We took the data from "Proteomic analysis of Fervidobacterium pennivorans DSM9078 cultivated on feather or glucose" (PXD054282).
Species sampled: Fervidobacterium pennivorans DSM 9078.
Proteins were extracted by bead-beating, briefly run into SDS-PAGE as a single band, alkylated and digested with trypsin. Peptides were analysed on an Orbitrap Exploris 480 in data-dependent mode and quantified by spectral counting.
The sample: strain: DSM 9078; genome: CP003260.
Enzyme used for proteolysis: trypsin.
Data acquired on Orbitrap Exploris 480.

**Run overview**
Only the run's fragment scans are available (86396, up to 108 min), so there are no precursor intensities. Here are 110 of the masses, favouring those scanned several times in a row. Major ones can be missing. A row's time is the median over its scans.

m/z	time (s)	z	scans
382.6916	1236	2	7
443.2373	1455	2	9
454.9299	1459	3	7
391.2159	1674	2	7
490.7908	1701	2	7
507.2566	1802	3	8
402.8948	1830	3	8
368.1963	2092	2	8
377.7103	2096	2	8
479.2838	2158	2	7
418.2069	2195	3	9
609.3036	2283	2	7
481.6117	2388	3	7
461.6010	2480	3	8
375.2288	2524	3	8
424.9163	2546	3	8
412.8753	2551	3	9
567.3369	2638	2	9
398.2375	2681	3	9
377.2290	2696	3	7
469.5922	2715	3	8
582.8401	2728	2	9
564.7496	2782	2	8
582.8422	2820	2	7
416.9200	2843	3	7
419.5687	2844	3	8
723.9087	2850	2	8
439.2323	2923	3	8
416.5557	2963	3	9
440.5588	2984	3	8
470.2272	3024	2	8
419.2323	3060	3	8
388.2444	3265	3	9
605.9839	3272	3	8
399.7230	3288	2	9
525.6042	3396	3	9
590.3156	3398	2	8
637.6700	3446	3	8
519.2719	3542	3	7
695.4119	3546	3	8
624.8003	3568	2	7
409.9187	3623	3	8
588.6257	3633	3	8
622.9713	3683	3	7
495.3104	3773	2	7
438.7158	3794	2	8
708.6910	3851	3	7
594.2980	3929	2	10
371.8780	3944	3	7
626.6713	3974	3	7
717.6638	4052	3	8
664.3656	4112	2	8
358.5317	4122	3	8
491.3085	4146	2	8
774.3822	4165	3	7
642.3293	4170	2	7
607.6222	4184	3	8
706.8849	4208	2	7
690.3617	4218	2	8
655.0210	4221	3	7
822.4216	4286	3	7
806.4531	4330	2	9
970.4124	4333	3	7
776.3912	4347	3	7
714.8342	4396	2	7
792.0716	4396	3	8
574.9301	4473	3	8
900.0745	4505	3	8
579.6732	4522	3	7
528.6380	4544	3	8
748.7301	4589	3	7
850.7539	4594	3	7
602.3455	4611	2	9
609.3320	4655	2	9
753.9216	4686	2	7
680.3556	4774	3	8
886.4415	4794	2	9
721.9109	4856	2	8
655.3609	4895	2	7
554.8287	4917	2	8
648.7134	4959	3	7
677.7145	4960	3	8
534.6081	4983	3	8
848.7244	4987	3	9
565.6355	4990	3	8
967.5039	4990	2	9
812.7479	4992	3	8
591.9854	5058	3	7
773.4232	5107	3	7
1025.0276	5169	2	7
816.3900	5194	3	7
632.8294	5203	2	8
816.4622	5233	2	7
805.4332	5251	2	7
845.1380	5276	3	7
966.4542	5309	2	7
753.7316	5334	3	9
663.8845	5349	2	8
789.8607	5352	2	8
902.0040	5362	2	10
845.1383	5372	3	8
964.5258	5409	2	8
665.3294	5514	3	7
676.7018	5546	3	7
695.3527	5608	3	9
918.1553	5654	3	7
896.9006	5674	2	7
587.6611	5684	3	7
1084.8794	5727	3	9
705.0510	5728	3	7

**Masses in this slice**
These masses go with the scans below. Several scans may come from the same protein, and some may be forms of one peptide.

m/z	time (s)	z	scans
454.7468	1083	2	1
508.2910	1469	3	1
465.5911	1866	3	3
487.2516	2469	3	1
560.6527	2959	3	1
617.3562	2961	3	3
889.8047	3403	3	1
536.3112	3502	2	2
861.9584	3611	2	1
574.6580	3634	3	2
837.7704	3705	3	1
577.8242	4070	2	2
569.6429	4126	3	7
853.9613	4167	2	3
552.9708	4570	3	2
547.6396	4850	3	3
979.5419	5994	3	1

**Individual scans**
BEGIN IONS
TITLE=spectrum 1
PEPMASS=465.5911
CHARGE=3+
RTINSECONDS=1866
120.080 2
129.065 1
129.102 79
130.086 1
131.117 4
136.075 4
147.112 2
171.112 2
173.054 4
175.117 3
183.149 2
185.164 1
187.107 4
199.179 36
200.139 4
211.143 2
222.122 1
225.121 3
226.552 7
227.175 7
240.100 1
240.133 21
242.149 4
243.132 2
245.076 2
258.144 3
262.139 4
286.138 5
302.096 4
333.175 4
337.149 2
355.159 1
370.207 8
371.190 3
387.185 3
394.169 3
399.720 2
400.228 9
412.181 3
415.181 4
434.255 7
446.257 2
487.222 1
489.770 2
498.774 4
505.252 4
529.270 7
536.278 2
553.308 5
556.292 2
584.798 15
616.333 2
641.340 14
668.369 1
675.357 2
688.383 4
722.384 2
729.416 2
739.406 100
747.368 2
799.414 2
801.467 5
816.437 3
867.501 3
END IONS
Candidate sequences:
- ILGDEKPIEGRPA: very strong, 99%
Source protein: Pyruvate/oxaloacetate carboxyltransferase (Ferpe_2028, H9UEY2)
Assignments:
* 171.112 = int(LG)
* 173.054 = int(GD)
* 183.149 = int(PI-CO)
* 187.107 = y2
* 199.179 = a2
* 211.143 = int(PI)
* 225.121 = int(IE-H2O)
* 227.175 = b2
* 240.133 = int(EK-H2O)
* 243.132 = int(IE)
* 245.076 = int(DE)
* 258.144 = int(EK)
* 286.138 = int(LGD)
* 302.096 = int(GDE)
* 370.207 = y7^2
* 400.228 = y4
* 415.181 = int(LGDE)
* 434.255 = y8^2
* 498.774 = y9^2
* 529.270 = y5
* 553.308 = int(PIEGR)
* 556.292 = y10^2
* 584.798 = y11^2
* 641.340 = y12^2
* 722.384 = y7-NH3
* 739.406 = y7
* 867.501 = y8

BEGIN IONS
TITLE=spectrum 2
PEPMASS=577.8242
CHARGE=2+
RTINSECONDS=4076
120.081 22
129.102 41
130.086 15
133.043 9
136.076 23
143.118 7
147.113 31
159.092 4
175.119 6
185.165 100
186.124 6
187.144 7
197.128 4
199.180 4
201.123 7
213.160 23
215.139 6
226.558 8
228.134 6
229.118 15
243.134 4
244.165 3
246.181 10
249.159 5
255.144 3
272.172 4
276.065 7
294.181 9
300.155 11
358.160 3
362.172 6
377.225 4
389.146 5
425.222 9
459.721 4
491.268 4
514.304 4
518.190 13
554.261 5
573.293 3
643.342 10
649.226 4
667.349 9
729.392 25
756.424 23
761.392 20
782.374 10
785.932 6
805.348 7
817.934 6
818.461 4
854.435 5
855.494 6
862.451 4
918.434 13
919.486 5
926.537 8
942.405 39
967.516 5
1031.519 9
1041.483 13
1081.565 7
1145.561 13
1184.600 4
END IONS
Candidate sequences:
- LDAVLEEIPR: strong, 90%
Source protein: Pyruvate/oxaloacetate carboxyltransferase (Ferpe_2028, H9UEY2)
Assignments:
* 175.119 = y1
* 201.123 = a2
* 229.118 = b2
* 255.144 = y2-NH3
* 272.172 = y2
* 300.155 = b3
* 514.304 = y4
* 643.342 = y5
* 756.424 = y6
* 855.494 = y7
* 926.537 = y8
Likely also present: IVC(+57.02)DLEMFK [z=2] - y1 147.113, b2 213.160, y2 294.181, y3 425.222, y4 554.261, y5 667.349, y6 782.374, y7 942.405

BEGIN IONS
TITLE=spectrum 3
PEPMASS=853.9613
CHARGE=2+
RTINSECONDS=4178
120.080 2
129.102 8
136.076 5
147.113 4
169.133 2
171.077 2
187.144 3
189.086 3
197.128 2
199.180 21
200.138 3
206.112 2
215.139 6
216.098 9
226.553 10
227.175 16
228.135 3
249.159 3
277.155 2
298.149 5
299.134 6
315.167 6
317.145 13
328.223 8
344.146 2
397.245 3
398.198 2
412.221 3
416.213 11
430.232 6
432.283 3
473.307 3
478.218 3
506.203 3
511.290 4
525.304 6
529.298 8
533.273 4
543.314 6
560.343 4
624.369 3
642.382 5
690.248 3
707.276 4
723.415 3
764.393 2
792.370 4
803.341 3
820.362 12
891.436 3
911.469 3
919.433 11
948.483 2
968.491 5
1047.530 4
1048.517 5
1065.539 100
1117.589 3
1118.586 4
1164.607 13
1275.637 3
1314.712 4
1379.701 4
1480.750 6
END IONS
Candidate sequences:
- IITSQVPGGMYSNLVK: very strong, 99%
Source protein: Pyruvate/oxaloacetate carboxyltransferase (Ferpe_2028, H9UEY2)
Assignments:
* 129.102 = y1-H2O
* 136.076 = imm. Y
* 147.113 = y1
* 169.133 = int(VP-CO)
* 171.077 = int(TS-H2O)
* 187.144 = int(IT-CO)
* 189.086 = int(TS)
* 197.128 = int(VP)
* 199.180 = a2
* 200.138 = int(QV-CO)
* 215.139 = int(IT)
* 216.098 = int(SQ)
* 227.175 = b2
* 228.135 = int(QV)
* 299.134 = int(TSQ-H2O)
* 315.167 = int(SQV)
* 317.145 = int(TSQ)
* 328.223 = b3
* 397.245 = b4-H2O
* 412.221 = int(SQVP)
* 416.213 = int(TSQV)
* 430.232 = int(ITSQ)
* 473.307 = y4
* 525.304 = b5-H2O
* 533.273 = y10^2
* 543.314 = b5
* 560.343 = y5
* 624.369 = b6-H2O
* 642.382 = b6
* 911.469 = y8
* 968.491 = y9
* 1047.530 = y10-H2O
* 1048.517 = y10-NH3
* 1065.539 = y10
* 1164.607 = y11
* 1275.637 = y12-NH3
* 1379.701 = y13
* 1480.750 = y14

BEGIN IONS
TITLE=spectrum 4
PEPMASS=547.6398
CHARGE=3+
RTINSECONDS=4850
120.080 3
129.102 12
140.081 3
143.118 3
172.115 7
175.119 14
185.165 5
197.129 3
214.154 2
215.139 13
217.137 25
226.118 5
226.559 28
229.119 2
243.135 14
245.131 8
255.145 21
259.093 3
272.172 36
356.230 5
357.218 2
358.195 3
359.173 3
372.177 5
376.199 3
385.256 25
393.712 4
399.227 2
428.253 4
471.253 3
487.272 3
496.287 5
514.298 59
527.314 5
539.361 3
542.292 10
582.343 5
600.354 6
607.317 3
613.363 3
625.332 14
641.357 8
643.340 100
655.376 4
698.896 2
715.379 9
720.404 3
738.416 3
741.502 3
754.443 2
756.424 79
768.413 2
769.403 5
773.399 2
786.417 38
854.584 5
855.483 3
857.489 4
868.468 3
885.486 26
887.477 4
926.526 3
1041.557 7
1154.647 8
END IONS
Against scan 2, this peptide measures about 486.26 Da heavier. Shared peaks include that scan's y1, y2, y4, y5, y6 and y8. Moved by the same mass: scan 2's b2 to 715.379 (b6 here), b3 to 786.417 (b7 here).
Candidate sequences:
- MLNKLDAVLEEIPR: very strong, 99%
Source protein: Pyruvate/oxaloacetate carboxyltransferase (Ferpe_2028, H9UEY2)
Assignments:
* 175.119 = y1
* 215.139 = int(LE-CO)
* 217.137 = a2
* 229.119 = int(LD)
* 243.135 = int(LE)
* 245.131 = b2
* 255.145 = y2-NH3
* 259.093 = int(EE)
* 272.172 = y2
* 356.230 = int(LNK)
* 358.195 = b6^2
* 359.173 = b3
* 372.177 = int(LEE)
* 385.256 = y3
* 393.712 = b7^2
* 428.253 = y7^2
* 471.253 = int(NKLD)
* 487.272 = b4
* 496.287 = y4-H2O
* 514.298 = y4
* 582.343 = b5-H2O
* 600.354 = b5
* 625.332 = y5-H2O
* 643.340 = y5
* 698.896 = y12^2
* 715.379 = b6
* 738.416 = y6-H2O
* 756.424 = y6
* 768.413 = b7-H2O
* 786.417 = b7
* 857.489 = a8
* 885.486 = b8
* 926.526 = y8
* 1041.557 = y9
* 1154.647 = y10

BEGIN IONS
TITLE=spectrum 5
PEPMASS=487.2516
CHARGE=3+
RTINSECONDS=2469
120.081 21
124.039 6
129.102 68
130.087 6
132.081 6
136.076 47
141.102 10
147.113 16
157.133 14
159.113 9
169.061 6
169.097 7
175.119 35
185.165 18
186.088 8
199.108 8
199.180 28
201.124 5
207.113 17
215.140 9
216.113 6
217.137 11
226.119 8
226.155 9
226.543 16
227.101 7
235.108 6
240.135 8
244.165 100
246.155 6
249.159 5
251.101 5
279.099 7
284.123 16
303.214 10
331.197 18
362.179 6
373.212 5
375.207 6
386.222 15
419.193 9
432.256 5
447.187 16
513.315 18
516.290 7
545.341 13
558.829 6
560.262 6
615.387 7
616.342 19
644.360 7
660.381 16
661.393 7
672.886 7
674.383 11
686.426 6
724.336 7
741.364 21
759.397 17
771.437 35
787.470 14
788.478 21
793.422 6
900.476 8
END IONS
Candidate sequences:
- PADYIEPELEKR: very strong, 99%
Source protein: Pyruvate/oxaloacetate carboxyltransferase (Ferpe_2028, H9UEY2)
Assignments:
* 136.076 = imm. Y
* 141.102 = a2
* 169.097 = b2
* 175.119 = y1
* 284.123 = b3
* 303.214 = y2
* 386.222 = y6^2
* 419.193 = a4
* 432.256 = y3
* 447.187 = b4
* 545.341 = y4
* 674.383 = y5
* 771.437 = y6
* 900.476 = y7

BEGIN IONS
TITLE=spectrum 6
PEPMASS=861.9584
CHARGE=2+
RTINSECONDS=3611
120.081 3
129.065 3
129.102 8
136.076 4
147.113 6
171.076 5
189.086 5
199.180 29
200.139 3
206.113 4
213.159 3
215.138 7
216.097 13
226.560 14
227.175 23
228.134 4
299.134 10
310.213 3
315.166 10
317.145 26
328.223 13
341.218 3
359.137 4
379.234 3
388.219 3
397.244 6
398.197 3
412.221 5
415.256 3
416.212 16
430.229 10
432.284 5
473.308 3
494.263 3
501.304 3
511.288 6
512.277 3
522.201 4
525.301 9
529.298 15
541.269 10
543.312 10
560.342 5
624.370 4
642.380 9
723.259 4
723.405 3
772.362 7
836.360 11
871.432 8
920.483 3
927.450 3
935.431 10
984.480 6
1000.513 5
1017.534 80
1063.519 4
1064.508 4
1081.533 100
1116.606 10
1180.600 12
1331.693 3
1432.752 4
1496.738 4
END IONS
Relative to scan 3, this peptide measures about 15.99 Da heavier. Shared peaks include scan 3's b2, b3, b5, b6, y1, y4 and y5. Moved by the same mass, divided by the ion's charge: that scan's y9 to 984.480, y10 to 1081.533, y10^2 to 541.269, y11 to 1180.600, y14 to 1496.738.
Candidate sequences:
- IITSQVPGGM(+15.99)YSNLVK: very strong, 99%
Source protein: Pyruvate/oxaloacetate carboxyltransferase (Ferpe_2028, H9UEY2)
Assignments:
* 129.102 = y1-H2O
* 136.076 = imm. Y
* 147.113 = y1
* 171.076 = int(TS-H2O)
* 189.086 = int(TS)
* 199.180 = a2
* 200.139 = int(QV-CO)
* 213.159 = int(LV)
* 215.138 = int(IT)
* 216.097 = int(SQ)
* 227.175 = b2
* 228.134 = int(QV)
* 299.134 = int(TSQ-H2O)
* 310.213 = b3-H2O
* 315.166 = int(SQV)
* 317.145 = int(TSQ)
* 328.223 = b3
* 359.137 = int(PGGM(+15.99))
* 397.244 = b4-H2O
* 412.221 = int(SQVP)
* 415.256 = b4
* 416.212 = int(TSQV)
* 430.229 = int(ITSQ)
* 473.308 = y4
* 522.201 = int(PGGM(+15.99)Y)
* 525.301 = b5-H2O
* 541.269 = y10^2
* 543.312 = b5
* 560.342 = y5
* 624.370 = b6-H2O
* 642.380 = b6
* 723.405 = y6
* 920.483 = y9-CH4SO
* 984.480 = y9
* 1000.513 = b10
* 1017.534 = y10-CH4SO
* 1063.519 = y10-H2O
* 1064.508 = y10-NH3
* 1081.533 = y10
* 1116.606 = y11-CH4SO
* 1180.600 = y11
* 1331.693 = y13-CH4SO
* 1496.738 = y14

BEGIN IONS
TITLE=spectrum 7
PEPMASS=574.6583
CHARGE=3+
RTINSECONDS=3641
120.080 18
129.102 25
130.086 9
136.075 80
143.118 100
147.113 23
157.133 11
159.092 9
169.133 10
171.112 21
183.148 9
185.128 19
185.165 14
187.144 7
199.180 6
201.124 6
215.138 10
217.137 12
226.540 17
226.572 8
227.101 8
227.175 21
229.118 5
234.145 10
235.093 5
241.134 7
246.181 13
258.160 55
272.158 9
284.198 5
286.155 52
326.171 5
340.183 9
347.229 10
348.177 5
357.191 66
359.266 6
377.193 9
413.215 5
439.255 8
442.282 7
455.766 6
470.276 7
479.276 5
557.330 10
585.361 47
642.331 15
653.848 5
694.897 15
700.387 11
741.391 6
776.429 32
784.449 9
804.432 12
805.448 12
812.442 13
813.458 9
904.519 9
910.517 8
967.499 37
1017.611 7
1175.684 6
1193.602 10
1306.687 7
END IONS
Candidate sequences:
- GLYGRPPAPIDPELVK: very strong, 99%
Source protein: Pyruvate/oxaloacetate carboxyltransferase (Ferpe_2028, H9UEY2)
Assignments:
* 129.102 = y1-H2O
* 130.086 = y1-NH3
* 136.075 = imm. Y
* 143.118 = a2
* 147.113 = y1
* 171.112 = b2
* 246.181 = y2
* 326.171 = int(PID)
* 340.183 = int(PEL)
* 359.266 = y3
* 377.193 = int(YGR)
* 439.255 = int(PELV)
* 455.766 = y8^2
* 585.361 = y5
* 694.897 = y13^2
* 700.387 = y6
* 776.429 = y14^2
* 784.449 = a8
* 812.442 = b8
* 910.517 = y8

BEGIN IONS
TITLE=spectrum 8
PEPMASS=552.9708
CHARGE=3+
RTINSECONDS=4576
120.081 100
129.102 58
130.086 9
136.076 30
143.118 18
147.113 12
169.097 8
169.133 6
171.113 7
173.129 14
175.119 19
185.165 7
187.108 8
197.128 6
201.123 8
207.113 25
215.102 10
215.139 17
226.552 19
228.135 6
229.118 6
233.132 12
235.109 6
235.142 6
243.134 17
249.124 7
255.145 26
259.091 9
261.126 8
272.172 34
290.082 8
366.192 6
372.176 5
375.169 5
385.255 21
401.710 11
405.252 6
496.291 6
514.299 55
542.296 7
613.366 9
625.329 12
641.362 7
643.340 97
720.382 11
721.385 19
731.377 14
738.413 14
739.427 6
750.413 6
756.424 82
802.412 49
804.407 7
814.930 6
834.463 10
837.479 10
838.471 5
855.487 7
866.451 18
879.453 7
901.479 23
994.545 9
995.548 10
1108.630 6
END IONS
Compared with scan 4, the neutral mass is about 15.99 Da heavier. Shared peaks include scan 4's y1, y2, y3, y4, y5 and y6. Shifted by that mass, divided by the ion's charge: that scan's b2 to 261.126, b3 to 375.169, b6 to 731.377, b6^2 to 366.192, b7 to 802.412.
Candidate sequences:
- M(+15.99)LNKLDAVLEEIPR: very strong, 99%
Source protein: Pyruvate/oxaloacetate carboxyltransferase (Ferpe_2028, H9UEY2)
Assignments:
* 143.118 = int(AV-CO)
* 171.113 = int(AV)
* 175.119 = y1
* 197.128 = b2-CH4SO
* 201.123 = int(LD-CO)
* 228.135 = int(LN)
* 229.118 = int(LD)
* 233.132 = a2
* 243.134 = b4-H2O^2
* 255.145 = y2-NH3
* 259.091 = int(EE)
* 261.126 = b2
* 272.172 = y2
* 366.192 = b6^2
* 372.176 = int(LEE)
* 375.169 = b3
* 385.255 = y3
* 401.710 = b7^2
* 496.291 = y4-H2O
* 514.299 = y4
* 625.329 = y5-H2O
* 643.340 = y5
* 731.377 = b6
* 738.413 = y6-H2O
* 756.424 = y6
* 802.412 = b7
* 837.479 = y7-H2O
* 838.471 = y7-NH3
* 855.487 = y7
* 901.479 = b8

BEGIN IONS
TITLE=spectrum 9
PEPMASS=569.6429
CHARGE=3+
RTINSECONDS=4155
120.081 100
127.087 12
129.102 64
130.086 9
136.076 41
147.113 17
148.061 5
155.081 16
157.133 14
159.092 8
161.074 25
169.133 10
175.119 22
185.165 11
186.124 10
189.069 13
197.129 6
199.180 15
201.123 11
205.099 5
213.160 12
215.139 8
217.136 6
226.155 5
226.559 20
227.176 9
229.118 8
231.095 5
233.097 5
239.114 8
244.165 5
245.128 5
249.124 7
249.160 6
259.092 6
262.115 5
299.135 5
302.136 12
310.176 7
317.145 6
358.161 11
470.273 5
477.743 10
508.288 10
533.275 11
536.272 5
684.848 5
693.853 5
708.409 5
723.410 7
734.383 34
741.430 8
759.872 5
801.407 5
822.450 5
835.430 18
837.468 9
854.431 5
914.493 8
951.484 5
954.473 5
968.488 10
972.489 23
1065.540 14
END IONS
The same neutral mass as scan 3, at another charge and at about the same time. Recurring here: scan 3's b2, y1, y9, y10 and y10^2.
Candidate sequences:
- IITSQVPGGMYSNLVK: strong, 90%
Source protein: Pyruvate/oxaloacetate carboxyltransferase (Ferpe_2028, H9UEY2)
Assignments:
* 129.102 = y1-H2O
* 130.086 = y1-NH3
* 136.076 = imm. Y
* 147.113 = y1
* 199.180 = a2
* 227.176 = b2
* 533.275 = y10^2
* 723.410 = y6
* 968.488 = y9
* 1065.540 = y10

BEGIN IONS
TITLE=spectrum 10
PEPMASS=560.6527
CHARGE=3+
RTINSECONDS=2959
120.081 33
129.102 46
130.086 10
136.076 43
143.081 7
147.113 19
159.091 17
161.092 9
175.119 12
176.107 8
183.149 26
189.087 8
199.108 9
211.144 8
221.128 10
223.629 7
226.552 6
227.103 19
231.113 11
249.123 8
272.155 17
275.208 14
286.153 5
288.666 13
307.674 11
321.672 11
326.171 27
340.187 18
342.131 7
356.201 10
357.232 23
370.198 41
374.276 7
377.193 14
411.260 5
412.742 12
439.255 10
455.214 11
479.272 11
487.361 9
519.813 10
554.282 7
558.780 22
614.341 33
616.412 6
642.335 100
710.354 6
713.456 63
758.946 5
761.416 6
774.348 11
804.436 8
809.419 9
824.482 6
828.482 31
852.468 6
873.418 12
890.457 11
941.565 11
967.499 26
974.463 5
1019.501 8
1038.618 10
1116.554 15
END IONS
Candidate sequences:
- YGRPPAPIDPELVKK: very strong, 99%
Source protein: Pyruvate/oxaloacetate carboxyltransferase (Ferpe_2028, H9UEY2)
Assignments:
* 129.102 = y1-H2O
* 130.086 = y1-NH3
* 136.076 = imm. Y
* 147.113 = y1
* 183.149 = int(PI-CO)
* 199.108 = int(PE-CO)
* 211.144 = int(PI)
* 227.103 = int(PE)
* 275.208 = y2
* 286.153 = b5^2
* 321.672 = b6^2
* 326.171 = int(PID)
* 340.187 = int(PEL)
* 342.131 = int(DPE)
* 357.232 = y6^2
* 370.198 = b7^2
* 374.276 = y3
* 377.193 = b3
* 439.255 = int(PELV)
* 455.214 = int(IDPE)
* 487.361 = y4
* 519.813 = y9^2
* 614.341 = a6
* 642.335 = b6
* 713.456 = y6
* 758.946 = y14^2
* 824.482 = a8
* 828.482 = y7
* 852.468 = b8
* 941.565 = y8
* 967.499 = b9
* 1038.618 = y9

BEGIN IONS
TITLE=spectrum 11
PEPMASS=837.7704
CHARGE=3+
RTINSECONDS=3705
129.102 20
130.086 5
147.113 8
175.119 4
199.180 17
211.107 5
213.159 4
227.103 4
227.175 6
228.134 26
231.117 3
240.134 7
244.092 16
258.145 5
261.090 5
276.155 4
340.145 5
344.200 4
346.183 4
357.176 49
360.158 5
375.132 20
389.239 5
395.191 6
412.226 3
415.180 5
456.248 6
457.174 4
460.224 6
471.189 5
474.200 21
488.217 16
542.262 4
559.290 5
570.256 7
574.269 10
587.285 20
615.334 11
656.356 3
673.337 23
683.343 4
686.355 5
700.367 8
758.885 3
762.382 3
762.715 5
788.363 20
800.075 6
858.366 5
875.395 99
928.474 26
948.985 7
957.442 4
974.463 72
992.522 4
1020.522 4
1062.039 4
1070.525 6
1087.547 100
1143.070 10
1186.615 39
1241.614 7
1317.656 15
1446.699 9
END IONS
Against scan 1, this peptide measures about 1116.54 Da heavier. Recurring here: scan 1's b2. Shifted by that mass, divided by the ion's charge: scan 1's y7^2 to 928.474 (y16^2 here), y8^2 to 992.522 (y17^2 here), y11^2 to 1143.070 (y20^2 here).
Candidate sequences:
- ILGDEKPIEGRPADYIEPELEK: strong, 90%
Source protein: Pyruvate/oxaloacetate carboxyltransferase (Ferpe_2028, H9UEY2)
Assignments:
* 129.102 = y1-H2O
* 130.086 = y1-NH3
* 147.113 = y1
* 199.180 = a2
* 227.175 = b2
* 258.145 = y2-H2O
* 276.155 = y2
* 389.239 = y3
* 615.334 = y5
* 656.356 = b6
* 758.885 = y13^2
* 762.382 = y20^3
* 762.715 = y20^3 M+1
* 800.075 = y21^3
* 928.474 = y16^2
* 948.985 = b17^2
* 992.522 = y17^2
* 1020.522 = y8
* 1062.039 = b19^2
* 1143.070 = y20^2
Likely also present: INEMVLVSDVNNGNR [z=2] - y1 175.119, b2 228.134, y3 346.183, b3 357.176, y4 460.224, b4 488.217, y5 574.269, b5 587.285, y6 673.337, b6 700.367, y7 788.363, y8 875.395, y9 974.463, y10 1087.547, y11 1186.615, y12 1317.656, y13 1446.699

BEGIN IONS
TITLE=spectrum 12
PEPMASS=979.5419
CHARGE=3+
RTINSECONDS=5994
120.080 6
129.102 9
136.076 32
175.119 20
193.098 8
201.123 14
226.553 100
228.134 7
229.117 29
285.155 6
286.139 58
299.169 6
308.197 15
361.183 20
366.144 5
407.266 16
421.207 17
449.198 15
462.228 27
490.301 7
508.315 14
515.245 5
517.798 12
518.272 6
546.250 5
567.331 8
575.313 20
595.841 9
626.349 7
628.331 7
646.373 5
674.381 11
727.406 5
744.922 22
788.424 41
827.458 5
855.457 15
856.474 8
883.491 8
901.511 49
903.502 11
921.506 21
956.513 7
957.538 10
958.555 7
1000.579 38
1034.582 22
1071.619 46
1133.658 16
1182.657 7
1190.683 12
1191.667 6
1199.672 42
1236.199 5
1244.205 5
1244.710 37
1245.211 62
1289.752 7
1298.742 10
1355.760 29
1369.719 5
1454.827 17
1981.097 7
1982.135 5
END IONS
Candidate sequences:
- DLGYPPLVTPTSQIVGVQAVLNVLTGER: very strong, 99%
Source protein: Pyruvate/oxaloacetate carboxyltransferase (Ferpe_2028, H9UEY2)
Assignments:
* 136.076 = imm. Y
* 175.119 = y1
* 201.123 = a2
* 228.134 = int(VQ)
* 229.117 = b2
* 285.155 = int(GVQ)
* 286.139 = b3
* 299.169 = int(VQA)
* 308.197 = int(PPL)
* 361.183 = y3
* 407.266 = int(PPLV)
* 421.207 = a4
* 449.198 = b4
* 462.228 = y4
* 508.315 = int(PPLVT)
* 546.250 = b5
* 575.313 = y5
* 626.349 = int(PTSQIV)
* 674.381 = y6
* 788.424 = y7
* 855.457 = b8
* 883.491 = y8-H2O
* 901.511 = y8
* 903.502 = y26^3
* 956.513 = b9
* 1000.579 = y9
* 1071.619 = y10
* 1182.657 = y11-NH3
* 1199.672 = y11
* 1236.199 = y24-NH3^2
* 1244.710 = y24^2
* 1245.211 = y24^2 M+1
* 1298.742 = y12
* 1355.760 = y13
* 1454.827 = y14
* 1981.097 = y19

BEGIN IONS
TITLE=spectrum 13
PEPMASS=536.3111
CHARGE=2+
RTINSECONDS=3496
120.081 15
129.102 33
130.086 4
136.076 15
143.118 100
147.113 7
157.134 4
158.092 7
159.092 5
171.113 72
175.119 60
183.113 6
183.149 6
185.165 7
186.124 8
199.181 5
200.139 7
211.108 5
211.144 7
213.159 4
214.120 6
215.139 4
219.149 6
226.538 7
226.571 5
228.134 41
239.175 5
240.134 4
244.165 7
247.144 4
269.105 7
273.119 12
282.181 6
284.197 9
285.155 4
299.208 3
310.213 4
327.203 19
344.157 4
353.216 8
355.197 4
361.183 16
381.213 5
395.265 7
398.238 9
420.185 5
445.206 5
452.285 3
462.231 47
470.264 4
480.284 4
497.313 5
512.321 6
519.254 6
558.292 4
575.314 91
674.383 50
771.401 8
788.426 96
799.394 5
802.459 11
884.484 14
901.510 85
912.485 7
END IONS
Against scan 12, this peptide measures about 1865.00 Da lighter. The peaks in common include that scan's y1, y3, y4, y5, y6, y7 and y8.
Candidate sequences:
- AVLNVLTGER: very strong, 99%
Source protein: Pyruvate/oxaloacetate carboxyltransferase (Ferpe_2028, H9UEY2)
Assignments:
* 143.118 = a2
* 158.092 = y1-NH3
* 171.113 = b2
* 175.119 = y1
* 185.165 = int(VL-CO)
* 186.124 = int(NV-CO)
* 200.139 = int(LN-CO)
* 213.159 = int(VL)
* 214.120 = int(NV)
* 215.139 = int(LT)
* 228.134 = int(LN)
* 284.197 = b3
* 327.203 = int(VLN)
* 344.157 = y3-NH3
* 361.183 = y3
* 381.213 = b4-NH3
* 398.238 = b4
* 445.206 = y4-NH3
* 462.231 = y4
* 480.284 = b5-NH3
* 497.313 = b5
* 558.292 = y5-NH3
* 575.314 = y5
* 674.383 = y6
* 771.401 = y7-NH3
* 788.426 = y7
* 884.484 = y8-NH3
* 901.510 = y8

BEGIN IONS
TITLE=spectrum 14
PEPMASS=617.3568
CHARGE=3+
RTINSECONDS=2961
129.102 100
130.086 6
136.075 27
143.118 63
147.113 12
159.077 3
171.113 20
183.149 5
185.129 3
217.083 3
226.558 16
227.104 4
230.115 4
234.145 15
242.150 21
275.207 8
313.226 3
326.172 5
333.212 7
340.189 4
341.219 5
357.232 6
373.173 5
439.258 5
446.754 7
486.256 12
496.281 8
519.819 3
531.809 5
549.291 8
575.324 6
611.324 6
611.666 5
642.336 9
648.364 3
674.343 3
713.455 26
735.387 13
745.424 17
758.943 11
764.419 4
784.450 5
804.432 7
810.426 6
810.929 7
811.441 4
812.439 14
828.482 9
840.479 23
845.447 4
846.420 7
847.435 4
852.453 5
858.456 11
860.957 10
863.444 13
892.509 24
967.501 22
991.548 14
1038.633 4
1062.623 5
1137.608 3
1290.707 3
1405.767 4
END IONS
Relative to scan 7, this peptide measures about 128.10 Da heavier. The peaks in common include scan 7's b2, b8 and y1. Moved by the same mass, divided by the ion's charge: that scan's y5 to 713.455 (y6 here), y6 to 828.482 (y7 here), y8 to 1038.633 (y9 here), y8^2 to 519.819 (y9^2 here), y13^2 to 758.943 (y14^2 here).
Candidate sequences:
- GLYGRPPAPIDPELVKK: strong, 90%
Source protein: Pyruvate/oxaloacetate carboxyltransferase (Ferpe_2028, H9UEY2)
Assignments:
* 129.102 = y1-H2O
* 130.086 = y1-NH3
* 136.075 = imm. Y
* 143.118 = a2
* 147.113 = y1
* 171.113 = b2
* 275.207 = y2
* 326.172 = int(PID)
* 340.189 = int(PEL)
* 357.232 = y6^2
* 439.258 = int(PELV)
* 519.819 = y9^2
* 713.455 = y6
* 758.943 = y14^2
* 784.450 = a8
* 812.439 = b8
* 828.482 = y7
* 840.479 = y15^2
* 1038.633 = y9
* 1137.608 = b11
Likely also present: KTSEIDAIKQSVSEVSK [z=3] - y2 234.145, y3 333.212, y5 549.291, y7 735.387, b8 858.456, y8 863.444, y9 991.548

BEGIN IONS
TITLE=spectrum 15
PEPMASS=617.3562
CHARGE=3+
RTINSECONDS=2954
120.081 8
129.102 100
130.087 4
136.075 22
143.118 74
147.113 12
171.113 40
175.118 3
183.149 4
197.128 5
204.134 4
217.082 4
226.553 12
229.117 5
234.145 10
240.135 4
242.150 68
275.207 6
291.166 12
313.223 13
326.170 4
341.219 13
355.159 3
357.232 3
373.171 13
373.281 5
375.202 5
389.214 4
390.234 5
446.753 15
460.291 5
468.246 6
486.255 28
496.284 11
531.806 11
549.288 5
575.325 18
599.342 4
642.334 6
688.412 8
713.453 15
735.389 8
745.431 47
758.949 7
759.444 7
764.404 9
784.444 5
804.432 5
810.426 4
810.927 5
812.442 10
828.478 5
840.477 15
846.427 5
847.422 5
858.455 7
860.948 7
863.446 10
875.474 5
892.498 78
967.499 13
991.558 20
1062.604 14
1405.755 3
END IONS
Same precursor as scan 14 and at about the same time. The peaks in common include that scan's b8, y1, y2, y6, y6^2, y7, y14^2 and y15^2.
Candidate sequences:
- GLYGRPPAPIDPELVKK: strong, 90%
Source protein: Pyruvate/oxaloacetate carboxyltransferase (Ferpe_2028, H9UEY2)
Assignments:
* 129.102 = y1-H2O
* 130.087 = y1-NH3
* 136.075 = imm. Y
* 143.118 = a2
* 147.113 = y1
* 171.113 = b2
* 275.207 = y2
* 326.170 = int(PID)
* 357.232 = y6^2
* 713.453 = y6
* 758.949 = y14^2
* 759.444 = y14^2 M+1
* 784.444 = a8
* 812.442 = b8
* 828.478 = y7
* 840.477 = y15^2
Likely also present: KTSEIDAIKQSVSEVSK [z=3] - y2 234.145, y5 549.288, y7 735.389, b8 858.455, y8 863.446

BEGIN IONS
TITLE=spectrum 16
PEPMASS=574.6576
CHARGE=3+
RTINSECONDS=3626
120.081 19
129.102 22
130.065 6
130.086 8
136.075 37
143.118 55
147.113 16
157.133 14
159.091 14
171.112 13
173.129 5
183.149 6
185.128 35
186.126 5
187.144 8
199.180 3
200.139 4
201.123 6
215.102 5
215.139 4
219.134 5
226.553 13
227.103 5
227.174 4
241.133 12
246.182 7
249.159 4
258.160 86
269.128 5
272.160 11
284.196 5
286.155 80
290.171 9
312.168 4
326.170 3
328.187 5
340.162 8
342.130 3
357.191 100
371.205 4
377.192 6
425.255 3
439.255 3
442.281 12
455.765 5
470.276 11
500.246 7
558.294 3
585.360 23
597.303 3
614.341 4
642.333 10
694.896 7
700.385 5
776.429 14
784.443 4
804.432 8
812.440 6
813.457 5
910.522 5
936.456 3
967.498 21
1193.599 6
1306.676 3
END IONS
The same precursor as scan 7 and at about the same time. Recurring here: scan 7's y1, y2, y5, y6, y8, y8^2, y13^2 and y14^2.
Candidate sequences:
- GLYGRPPAPIDPELVK: very strong, 99%
Source protein: Pyruvate/oxaloacetate carboxyltransferase (Ferpe_2028, H9UEY2)
Assignments:
* 129.102 = y1-H2O
* 130.086 = y1-NH3
* 136.075 = imm. Y
* 143.118 = a2
* 147.113 = y1
* 171.112 = b2
* 246.182 = y2
* 326.170 = int(PID)
* 342.130 = int(DPE)
* 371.205 = b7^2
* 377.192 = int(YGR)
* 439.255 = int(PELV)
* 455.765 = y8^2
* 585.360 = y5
* 694.896 = y13^2
* 700.385 = y6
* 776.429 = y14^2
* 784.443 = a8
* 812.440 = b8
* 910.522 = y8

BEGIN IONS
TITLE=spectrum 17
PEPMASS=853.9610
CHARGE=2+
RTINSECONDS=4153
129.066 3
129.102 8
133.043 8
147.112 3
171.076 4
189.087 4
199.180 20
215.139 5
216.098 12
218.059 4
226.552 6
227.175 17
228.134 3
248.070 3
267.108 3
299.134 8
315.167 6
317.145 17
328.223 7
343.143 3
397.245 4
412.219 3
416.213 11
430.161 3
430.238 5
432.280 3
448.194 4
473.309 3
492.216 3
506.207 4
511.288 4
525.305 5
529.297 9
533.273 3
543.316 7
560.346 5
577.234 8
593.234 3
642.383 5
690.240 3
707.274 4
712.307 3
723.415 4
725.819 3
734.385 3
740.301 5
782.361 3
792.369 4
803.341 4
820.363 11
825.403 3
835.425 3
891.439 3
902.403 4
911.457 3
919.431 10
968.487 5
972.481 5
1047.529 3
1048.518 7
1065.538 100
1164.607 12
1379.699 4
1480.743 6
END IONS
Same neutral mass as scan 9, at another charge and at about the same time. Shared peaks include that scan's b2, y1, y9, y10 and y10^2.
Candidate sequences:
- IITSQVPGGMYSNLVK: very strong, 99%
Source protein: Pyruvate/oxaloacetate carboxyltransferase (Ferpe_2028, H9UEY2)
Assignments:
* 129.102 = y1-H2O
* 147.112 = y1
* 171.076 = int(TS-H2O)
* 189.087 = int(TS)
* 199.180 = a2
* 215.139 = int(IT)
* 216.098 = int(SQ)
* 227.175 = b2
* 228.134 = int(QV)
* 299.134 = int(TSQ-H2O)
* 315.167 = int(SQV)
* 317.145 = int(TSQ)
* 328.223 = b3
* 343.143 = int(PGGM)
* 397.245 = b4-H2O
* 412.219 = int(SQVP)
* 416.213 = int(TSQV)
* 473.309 = y4
* 506.207 = int(PGGMY)
* 525.305 = b5-H2O
* 533.273 = y10^2
* 543.316 = b5
* 560.346 = y5
* 642.383 = b6
* 911.457 = y8
* 968.487 = y9
* 1047.529 = y10-H2O
* 1048.518 = y10-NH3
* 1065.538 = y10
* 1164.607 = y11
* 1379.699 = y13
* 1480.743 = y14

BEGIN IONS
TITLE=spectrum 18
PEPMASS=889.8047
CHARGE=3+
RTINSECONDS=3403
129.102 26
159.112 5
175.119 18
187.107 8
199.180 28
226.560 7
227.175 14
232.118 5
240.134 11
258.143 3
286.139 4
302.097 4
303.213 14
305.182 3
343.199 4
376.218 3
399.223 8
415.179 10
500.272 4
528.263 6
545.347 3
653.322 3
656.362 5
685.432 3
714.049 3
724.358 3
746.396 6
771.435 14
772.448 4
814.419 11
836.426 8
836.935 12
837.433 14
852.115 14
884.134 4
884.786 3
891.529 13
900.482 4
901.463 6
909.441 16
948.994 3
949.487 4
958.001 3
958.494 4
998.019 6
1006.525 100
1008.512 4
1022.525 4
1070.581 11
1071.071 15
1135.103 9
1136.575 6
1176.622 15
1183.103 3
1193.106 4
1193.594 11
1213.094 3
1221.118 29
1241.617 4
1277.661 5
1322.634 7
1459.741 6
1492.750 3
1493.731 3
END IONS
Relative to scan 11, this peptide measures about 156.10 Da heavier. Recurring here: that scan's b2, b6 and b17^2. Shifted by that mass, divided by the ion's charge: scan 11's y1 to 303.213 (y2 here), y3 to 545.347 (y4 here), y5 to 771.435 (y6 here), y8 to 1176.622 (y9 here), y13^2 to 836.935 (y14^2 here).
Candidate sequences:
- ILGDEKPIEGRPADYIEPELEKR: very strong, 99%
Source protein: Pyruvate/oxaloacetate carboxyltransferase (Ferpe_2028, H9UEY2)
Assignments:
* 175.119 = y1
* 199.180 = a2
* 227.175 = b2
* 240.134 = int(EK-H2O)
* 258.143 = int(EK)
* 286.139 = int(LGD)
* 302.097 = int(GDE)
* 303.213 = y2
* 399.223 = b4
* 415.179 = int(LGDE)
* 500.272 = a5
* 528.263 = b5
* 545.347 = y4
* 656.362 = b6
* 746.396 = b14^2
* 771.435 = y6
* 814.419 = y21^3
* 836.935 = y14^2
* 837.433 = y14^2 M+1
* 852.115 = y22^3
* 884.134 = precursor-NH3^3
* 900.482 = y7
* 901.463 = y15^2
* 948.994 = b17^2
* 949.487 = y16-NH3^2
* 958.001 = y16^2
* 958.494 = y16^2 M+1
* 998.019 = y17-NH3^2
* 1006.525 = y17^2
* 1070.581 = y18^2
* 1135.103 = y19^2
* 1176.622 = y9
* 1183.103 = b21^2
* 1221.118 = y21^2
* 1277.661 = y22^2
* 1459.741 = y12

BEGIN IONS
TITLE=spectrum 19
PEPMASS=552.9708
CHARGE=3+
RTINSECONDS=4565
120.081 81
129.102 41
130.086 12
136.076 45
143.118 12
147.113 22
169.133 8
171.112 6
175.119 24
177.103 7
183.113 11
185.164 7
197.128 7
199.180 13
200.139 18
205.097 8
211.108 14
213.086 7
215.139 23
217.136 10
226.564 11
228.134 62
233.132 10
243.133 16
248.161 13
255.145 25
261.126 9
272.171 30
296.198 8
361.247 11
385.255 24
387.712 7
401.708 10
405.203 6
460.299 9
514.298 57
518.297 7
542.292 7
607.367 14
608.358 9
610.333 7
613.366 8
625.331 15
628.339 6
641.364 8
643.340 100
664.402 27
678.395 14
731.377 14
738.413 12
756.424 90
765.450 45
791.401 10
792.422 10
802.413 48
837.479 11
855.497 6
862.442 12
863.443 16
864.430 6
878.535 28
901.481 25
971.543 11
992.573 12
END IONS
The same precursor as scan 8 and at about the same time. Shared peaks include that scan's b8, y1, y2, y3, y4, y5, y6 and y7.
Candidate sequences:
- M(+15.99)LNKLDAVLEEIPR: very strong, 99%
Source protein: Pyruvate/oxaloacetate carboxyltransferase (Ferpe_2028, H9UEY2)
Assignments:
* 143.118 = int(AV-CO)
* 171.112 = int(AV)
* 175.119 = y1
* 197.128 = b2-CH4SO
* 233.132 = a2
* 243.133 = b4-H2O^2
* 255.145 = y2-NH3
* 261.126 = b2
* 272.171 = y2
* 385.255 = y3
* 401.708 = b7^2
* 514.298 = y4
* 625.331 = y5-H2O
* 643.340 = y5
* 731.377 = b6
* 738.413 = y6-H2O
* 756.424 = y6
* 802.413 = b7
* 837.479 = y7-H2O
* 855.497 = y7
* 901.481 = b8
Likely also present: LNITGFVITK [z=2] - y1 147.113, b2 228.134, y2 248.161, y3 361.247, y6 664.402, y7 765.450, y8 878.535, y9 992.573

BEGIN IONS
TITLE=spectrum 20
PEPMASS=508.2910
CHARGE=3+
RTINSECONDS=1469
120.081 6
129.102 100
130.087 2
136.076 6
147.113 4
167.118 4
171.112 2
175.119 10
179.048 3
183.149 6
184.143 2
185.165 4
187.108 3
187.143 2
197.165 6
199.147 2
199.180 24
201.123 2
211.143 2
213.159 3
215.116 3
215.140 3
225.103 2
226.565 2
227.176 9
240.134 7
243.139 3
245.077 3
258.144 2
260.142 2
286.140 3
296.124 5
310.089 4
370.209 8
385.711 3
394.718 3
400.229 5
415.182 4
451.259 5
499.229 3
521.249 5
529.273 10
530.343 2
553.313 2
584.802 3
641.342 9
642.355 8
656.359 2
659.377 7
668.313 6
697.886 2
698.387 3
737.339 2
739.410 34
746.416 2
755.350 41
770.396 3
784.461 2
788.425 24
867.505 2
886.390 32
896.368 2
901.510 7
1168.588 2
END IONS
Compared with scan 1, the neutral mass is about 128.10 Da heavier. Shared peaks include that scan's y2, y4, y5, y7, y7^2, y8, y11^2 and y12^2.
Candidate sequences:
- KILGDEKPIEGRPA: very strong, 99%
Source protein: Pyruvate/oxaloacetate carboxyltransferase (Ferpe_2028, H9UEY2)
Assignments:
* 187.108 = y2
* 370.209 = y7^2
* 400.229 = y4
* 529.273 = y5
* 553.313 = b10-H2O^2
* 584.802 = y11^2
* 641.342 = y12^2
* 642.355 = y6
* 656.359 = b6
* 697.886 = y13^2
* 698.387 = y13^2 M+1
* 739.410 = y7
* 784.461 = b7
* 867.505 = y8
* 1168.588 = y11

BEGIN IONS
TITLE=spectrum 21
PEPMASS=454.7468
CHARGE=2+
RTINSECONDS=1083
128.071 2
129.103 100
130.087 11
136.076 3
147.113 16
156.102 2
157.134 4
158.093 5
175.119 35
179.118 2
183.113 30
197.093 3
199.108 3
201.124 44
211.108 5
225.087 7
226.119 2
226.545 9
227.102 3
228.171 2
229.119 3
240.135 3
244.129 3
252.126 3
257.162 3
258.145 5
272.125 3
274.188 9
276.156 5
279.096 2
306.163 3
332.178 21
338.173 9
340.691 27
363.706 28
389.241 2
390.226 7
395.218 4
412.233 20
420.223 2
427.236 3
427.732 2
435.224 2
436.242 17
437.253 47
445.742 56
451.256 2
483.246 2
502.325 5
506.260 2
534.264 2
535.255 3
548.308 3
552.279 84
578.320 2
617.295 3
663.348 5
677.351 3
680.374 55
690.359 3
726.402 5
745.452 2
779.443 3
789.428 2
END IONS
Candidate sequences:
- EVKDYVR: very strong, 99%
Source protein: Pyruvate/oxaloacetate carboxyltransferase (Ferpe_2028, H9UEY2)
Assignments:
* 136.076 = imm. Y
* 158.093 = y1-NH3
* 175.119 = y1
* 201.124 = a2
* 211.108 = b2-H2O
* 228.171 = int(VK)
* 229.119 = b2
* 244.129 = int(KD)
* 257.162 = y2-NH3
* 274.188 = y2
* 279.096 = int(DY)
* 332.178 = y5-NH3^2
* 340.691 = y5^2
* 390.226 = y6^2
* 420.223 = y3-NH3
* 437.253 = y3
* 445.742 = precursor-H2O^2
* 506.260 = int(VKDY)
* 534.264 = y4-H2O
* 535.255 = y4-NH3
* 552.279 = y4
* 617.295 = b5-H2O
* 663.348 = y5-NH3
* 680.374 = y5
* 779.443 = y6

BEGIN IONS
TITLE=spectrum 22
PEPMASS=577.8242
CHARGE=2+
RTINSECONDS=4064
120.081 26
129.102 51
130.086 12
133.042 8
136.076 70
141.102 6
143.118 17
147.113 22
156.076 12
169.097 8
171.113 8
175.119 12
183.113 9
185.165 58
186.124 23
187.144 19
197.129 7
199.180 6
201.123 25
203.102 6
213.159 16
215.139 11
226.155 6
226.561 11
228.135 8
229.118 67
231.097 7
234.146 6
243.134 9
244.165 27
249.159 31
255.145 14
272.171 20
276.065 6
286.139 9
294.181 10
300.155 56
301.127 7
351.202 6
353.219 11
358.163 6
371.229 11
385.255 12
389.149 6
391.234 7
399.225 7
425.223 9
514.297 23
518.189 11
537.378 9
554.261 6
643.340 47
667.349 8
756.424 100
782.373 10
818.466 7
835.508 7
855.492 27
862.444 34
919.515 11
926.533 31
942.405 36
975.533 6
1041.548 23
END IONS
Same precursor as scan 2 and at about the same time. Recurring here: scan 2's b3, y1, y2, y4, y5, y6, y7 and y8.
Candidate sequences:
- LDAVLEEIPR: very strong, 99%
Source protein: Pyruvate/oxaloacetate carboxyltransferase (Ferpe_2028, H9UEY2)
Assignments:
* 175.119 = y1
* 201.123 = a2
* 229.118 = b2
* 255.145 = y2-NH3
* 272.171 = y2
* 286.139 = int(DAV)
* 300.155 = b3
* 371.229 = a4
* 385.255 = y3
* 399.225 = b4
* 514.297 = y4
* 643.340 = y5
* 756.424 = y6
* 855.492 = y7
* 926.533 = y8
* 1041.548 = y9
Likely also present: IVC(+57.02)DLEMFK [z=2] - y1 147.113, b2 213.159, y2 294.181, y3 425.223, y4 554.261, y5 667.349, y6 782.373, y7 942.405

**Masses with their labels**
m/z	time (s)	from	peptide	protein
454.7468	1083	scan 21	EVKDYVR	Pyruvate/oxaloacetate carboxyltransferase (H9UEY2)
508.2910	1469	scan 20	KILGDEKPIEGRPA	Pyruvate/oxaloacetate carboxyltransferase (H9UEY2)
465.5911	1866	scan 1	ILGDEKPIEGRPA	Pyruvate/oxaloacetate carboxyltransferase (H9UEY2)
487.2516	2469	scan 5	PADYIEPELEKR	Pyruvate/oxaloacetate carboxyltransferase (H9UEY2)
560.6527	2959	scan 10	YGRPPAPIDPELVKK	Pyruvate/oxaloacetate carboxyltransferase (H9UEY2)
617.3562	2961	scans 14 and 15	GLYGRPPAPIDPELVKK	Pyruvate/oxaloacetate carboxyltransferase (H9UEY2)
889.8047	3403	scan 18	ILGDEKPIEGRPADYIEPELEKR	Pyruvate/oxaloacetate carboxyltransferase (H9UEY2)
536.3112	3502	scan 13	AVLNVLTGER	Pyruvate/oxaloacetate carboxyltransferase (H9UEY2)
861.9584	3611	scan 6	IITSQVPGGM(+15.99)YSNLVK	Pyruvate/oxaloacetate carboxyltransferase (H9UEY2)
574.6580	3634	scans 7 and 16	GLYGRPPAPIDPELVK	Pyruvate/oxaloacetate carboxyltransferase (H9UEY2)
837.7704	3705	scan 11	ILGDEKPIEGRPADYIEPELEK	Pyruvate/oxaloacetate carboxyltransferase (H9UEY2)
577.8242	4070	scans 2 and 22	LDAVLEEIPR	Pyruvate/oxaloacetate carboxyltransferase (H9UEY2)
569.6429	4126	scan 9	IITSQVPGGMYSNLVK	Pyruvate/oxaloacetate carboxyltransferase (H9UEY2)
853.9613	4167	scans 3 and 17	IITSQVPGGMYSNLVK	Pyruvate/oxaloacetate carboxyltransferase (H9UEY2)
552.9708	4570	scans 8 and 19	M(+15.99)LNKLDAVLEEIPR	Pyruvate/oxaloacetate carboxyltransferase (H9UEY2)
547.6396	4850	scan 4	MLNKLDAVLEEIPR	Pyruvate/oxaloacetate carboxyltransferase (H9UEY2)
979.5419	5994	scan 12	DLGYPPLVTPTSQIVGVQAVLNVLTGER	Pyruvate/oxaloacetate carboxyltransferase (H9UEY2)

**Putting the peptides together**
- Scans 1, 2, 3, 4, 5, 6, 7, 8, 9, 10, 11, 12, 13, 14, 15, 16, 17, 18, 19, 20, 21 and 22: 14 peptides of Pyruvate/oxaloacetate carboxyltransferase (Ferpe_2028, H9UEY2). These scans cover residues 292-307, 314-327, 331-358 and 365-411 of its 463 residues.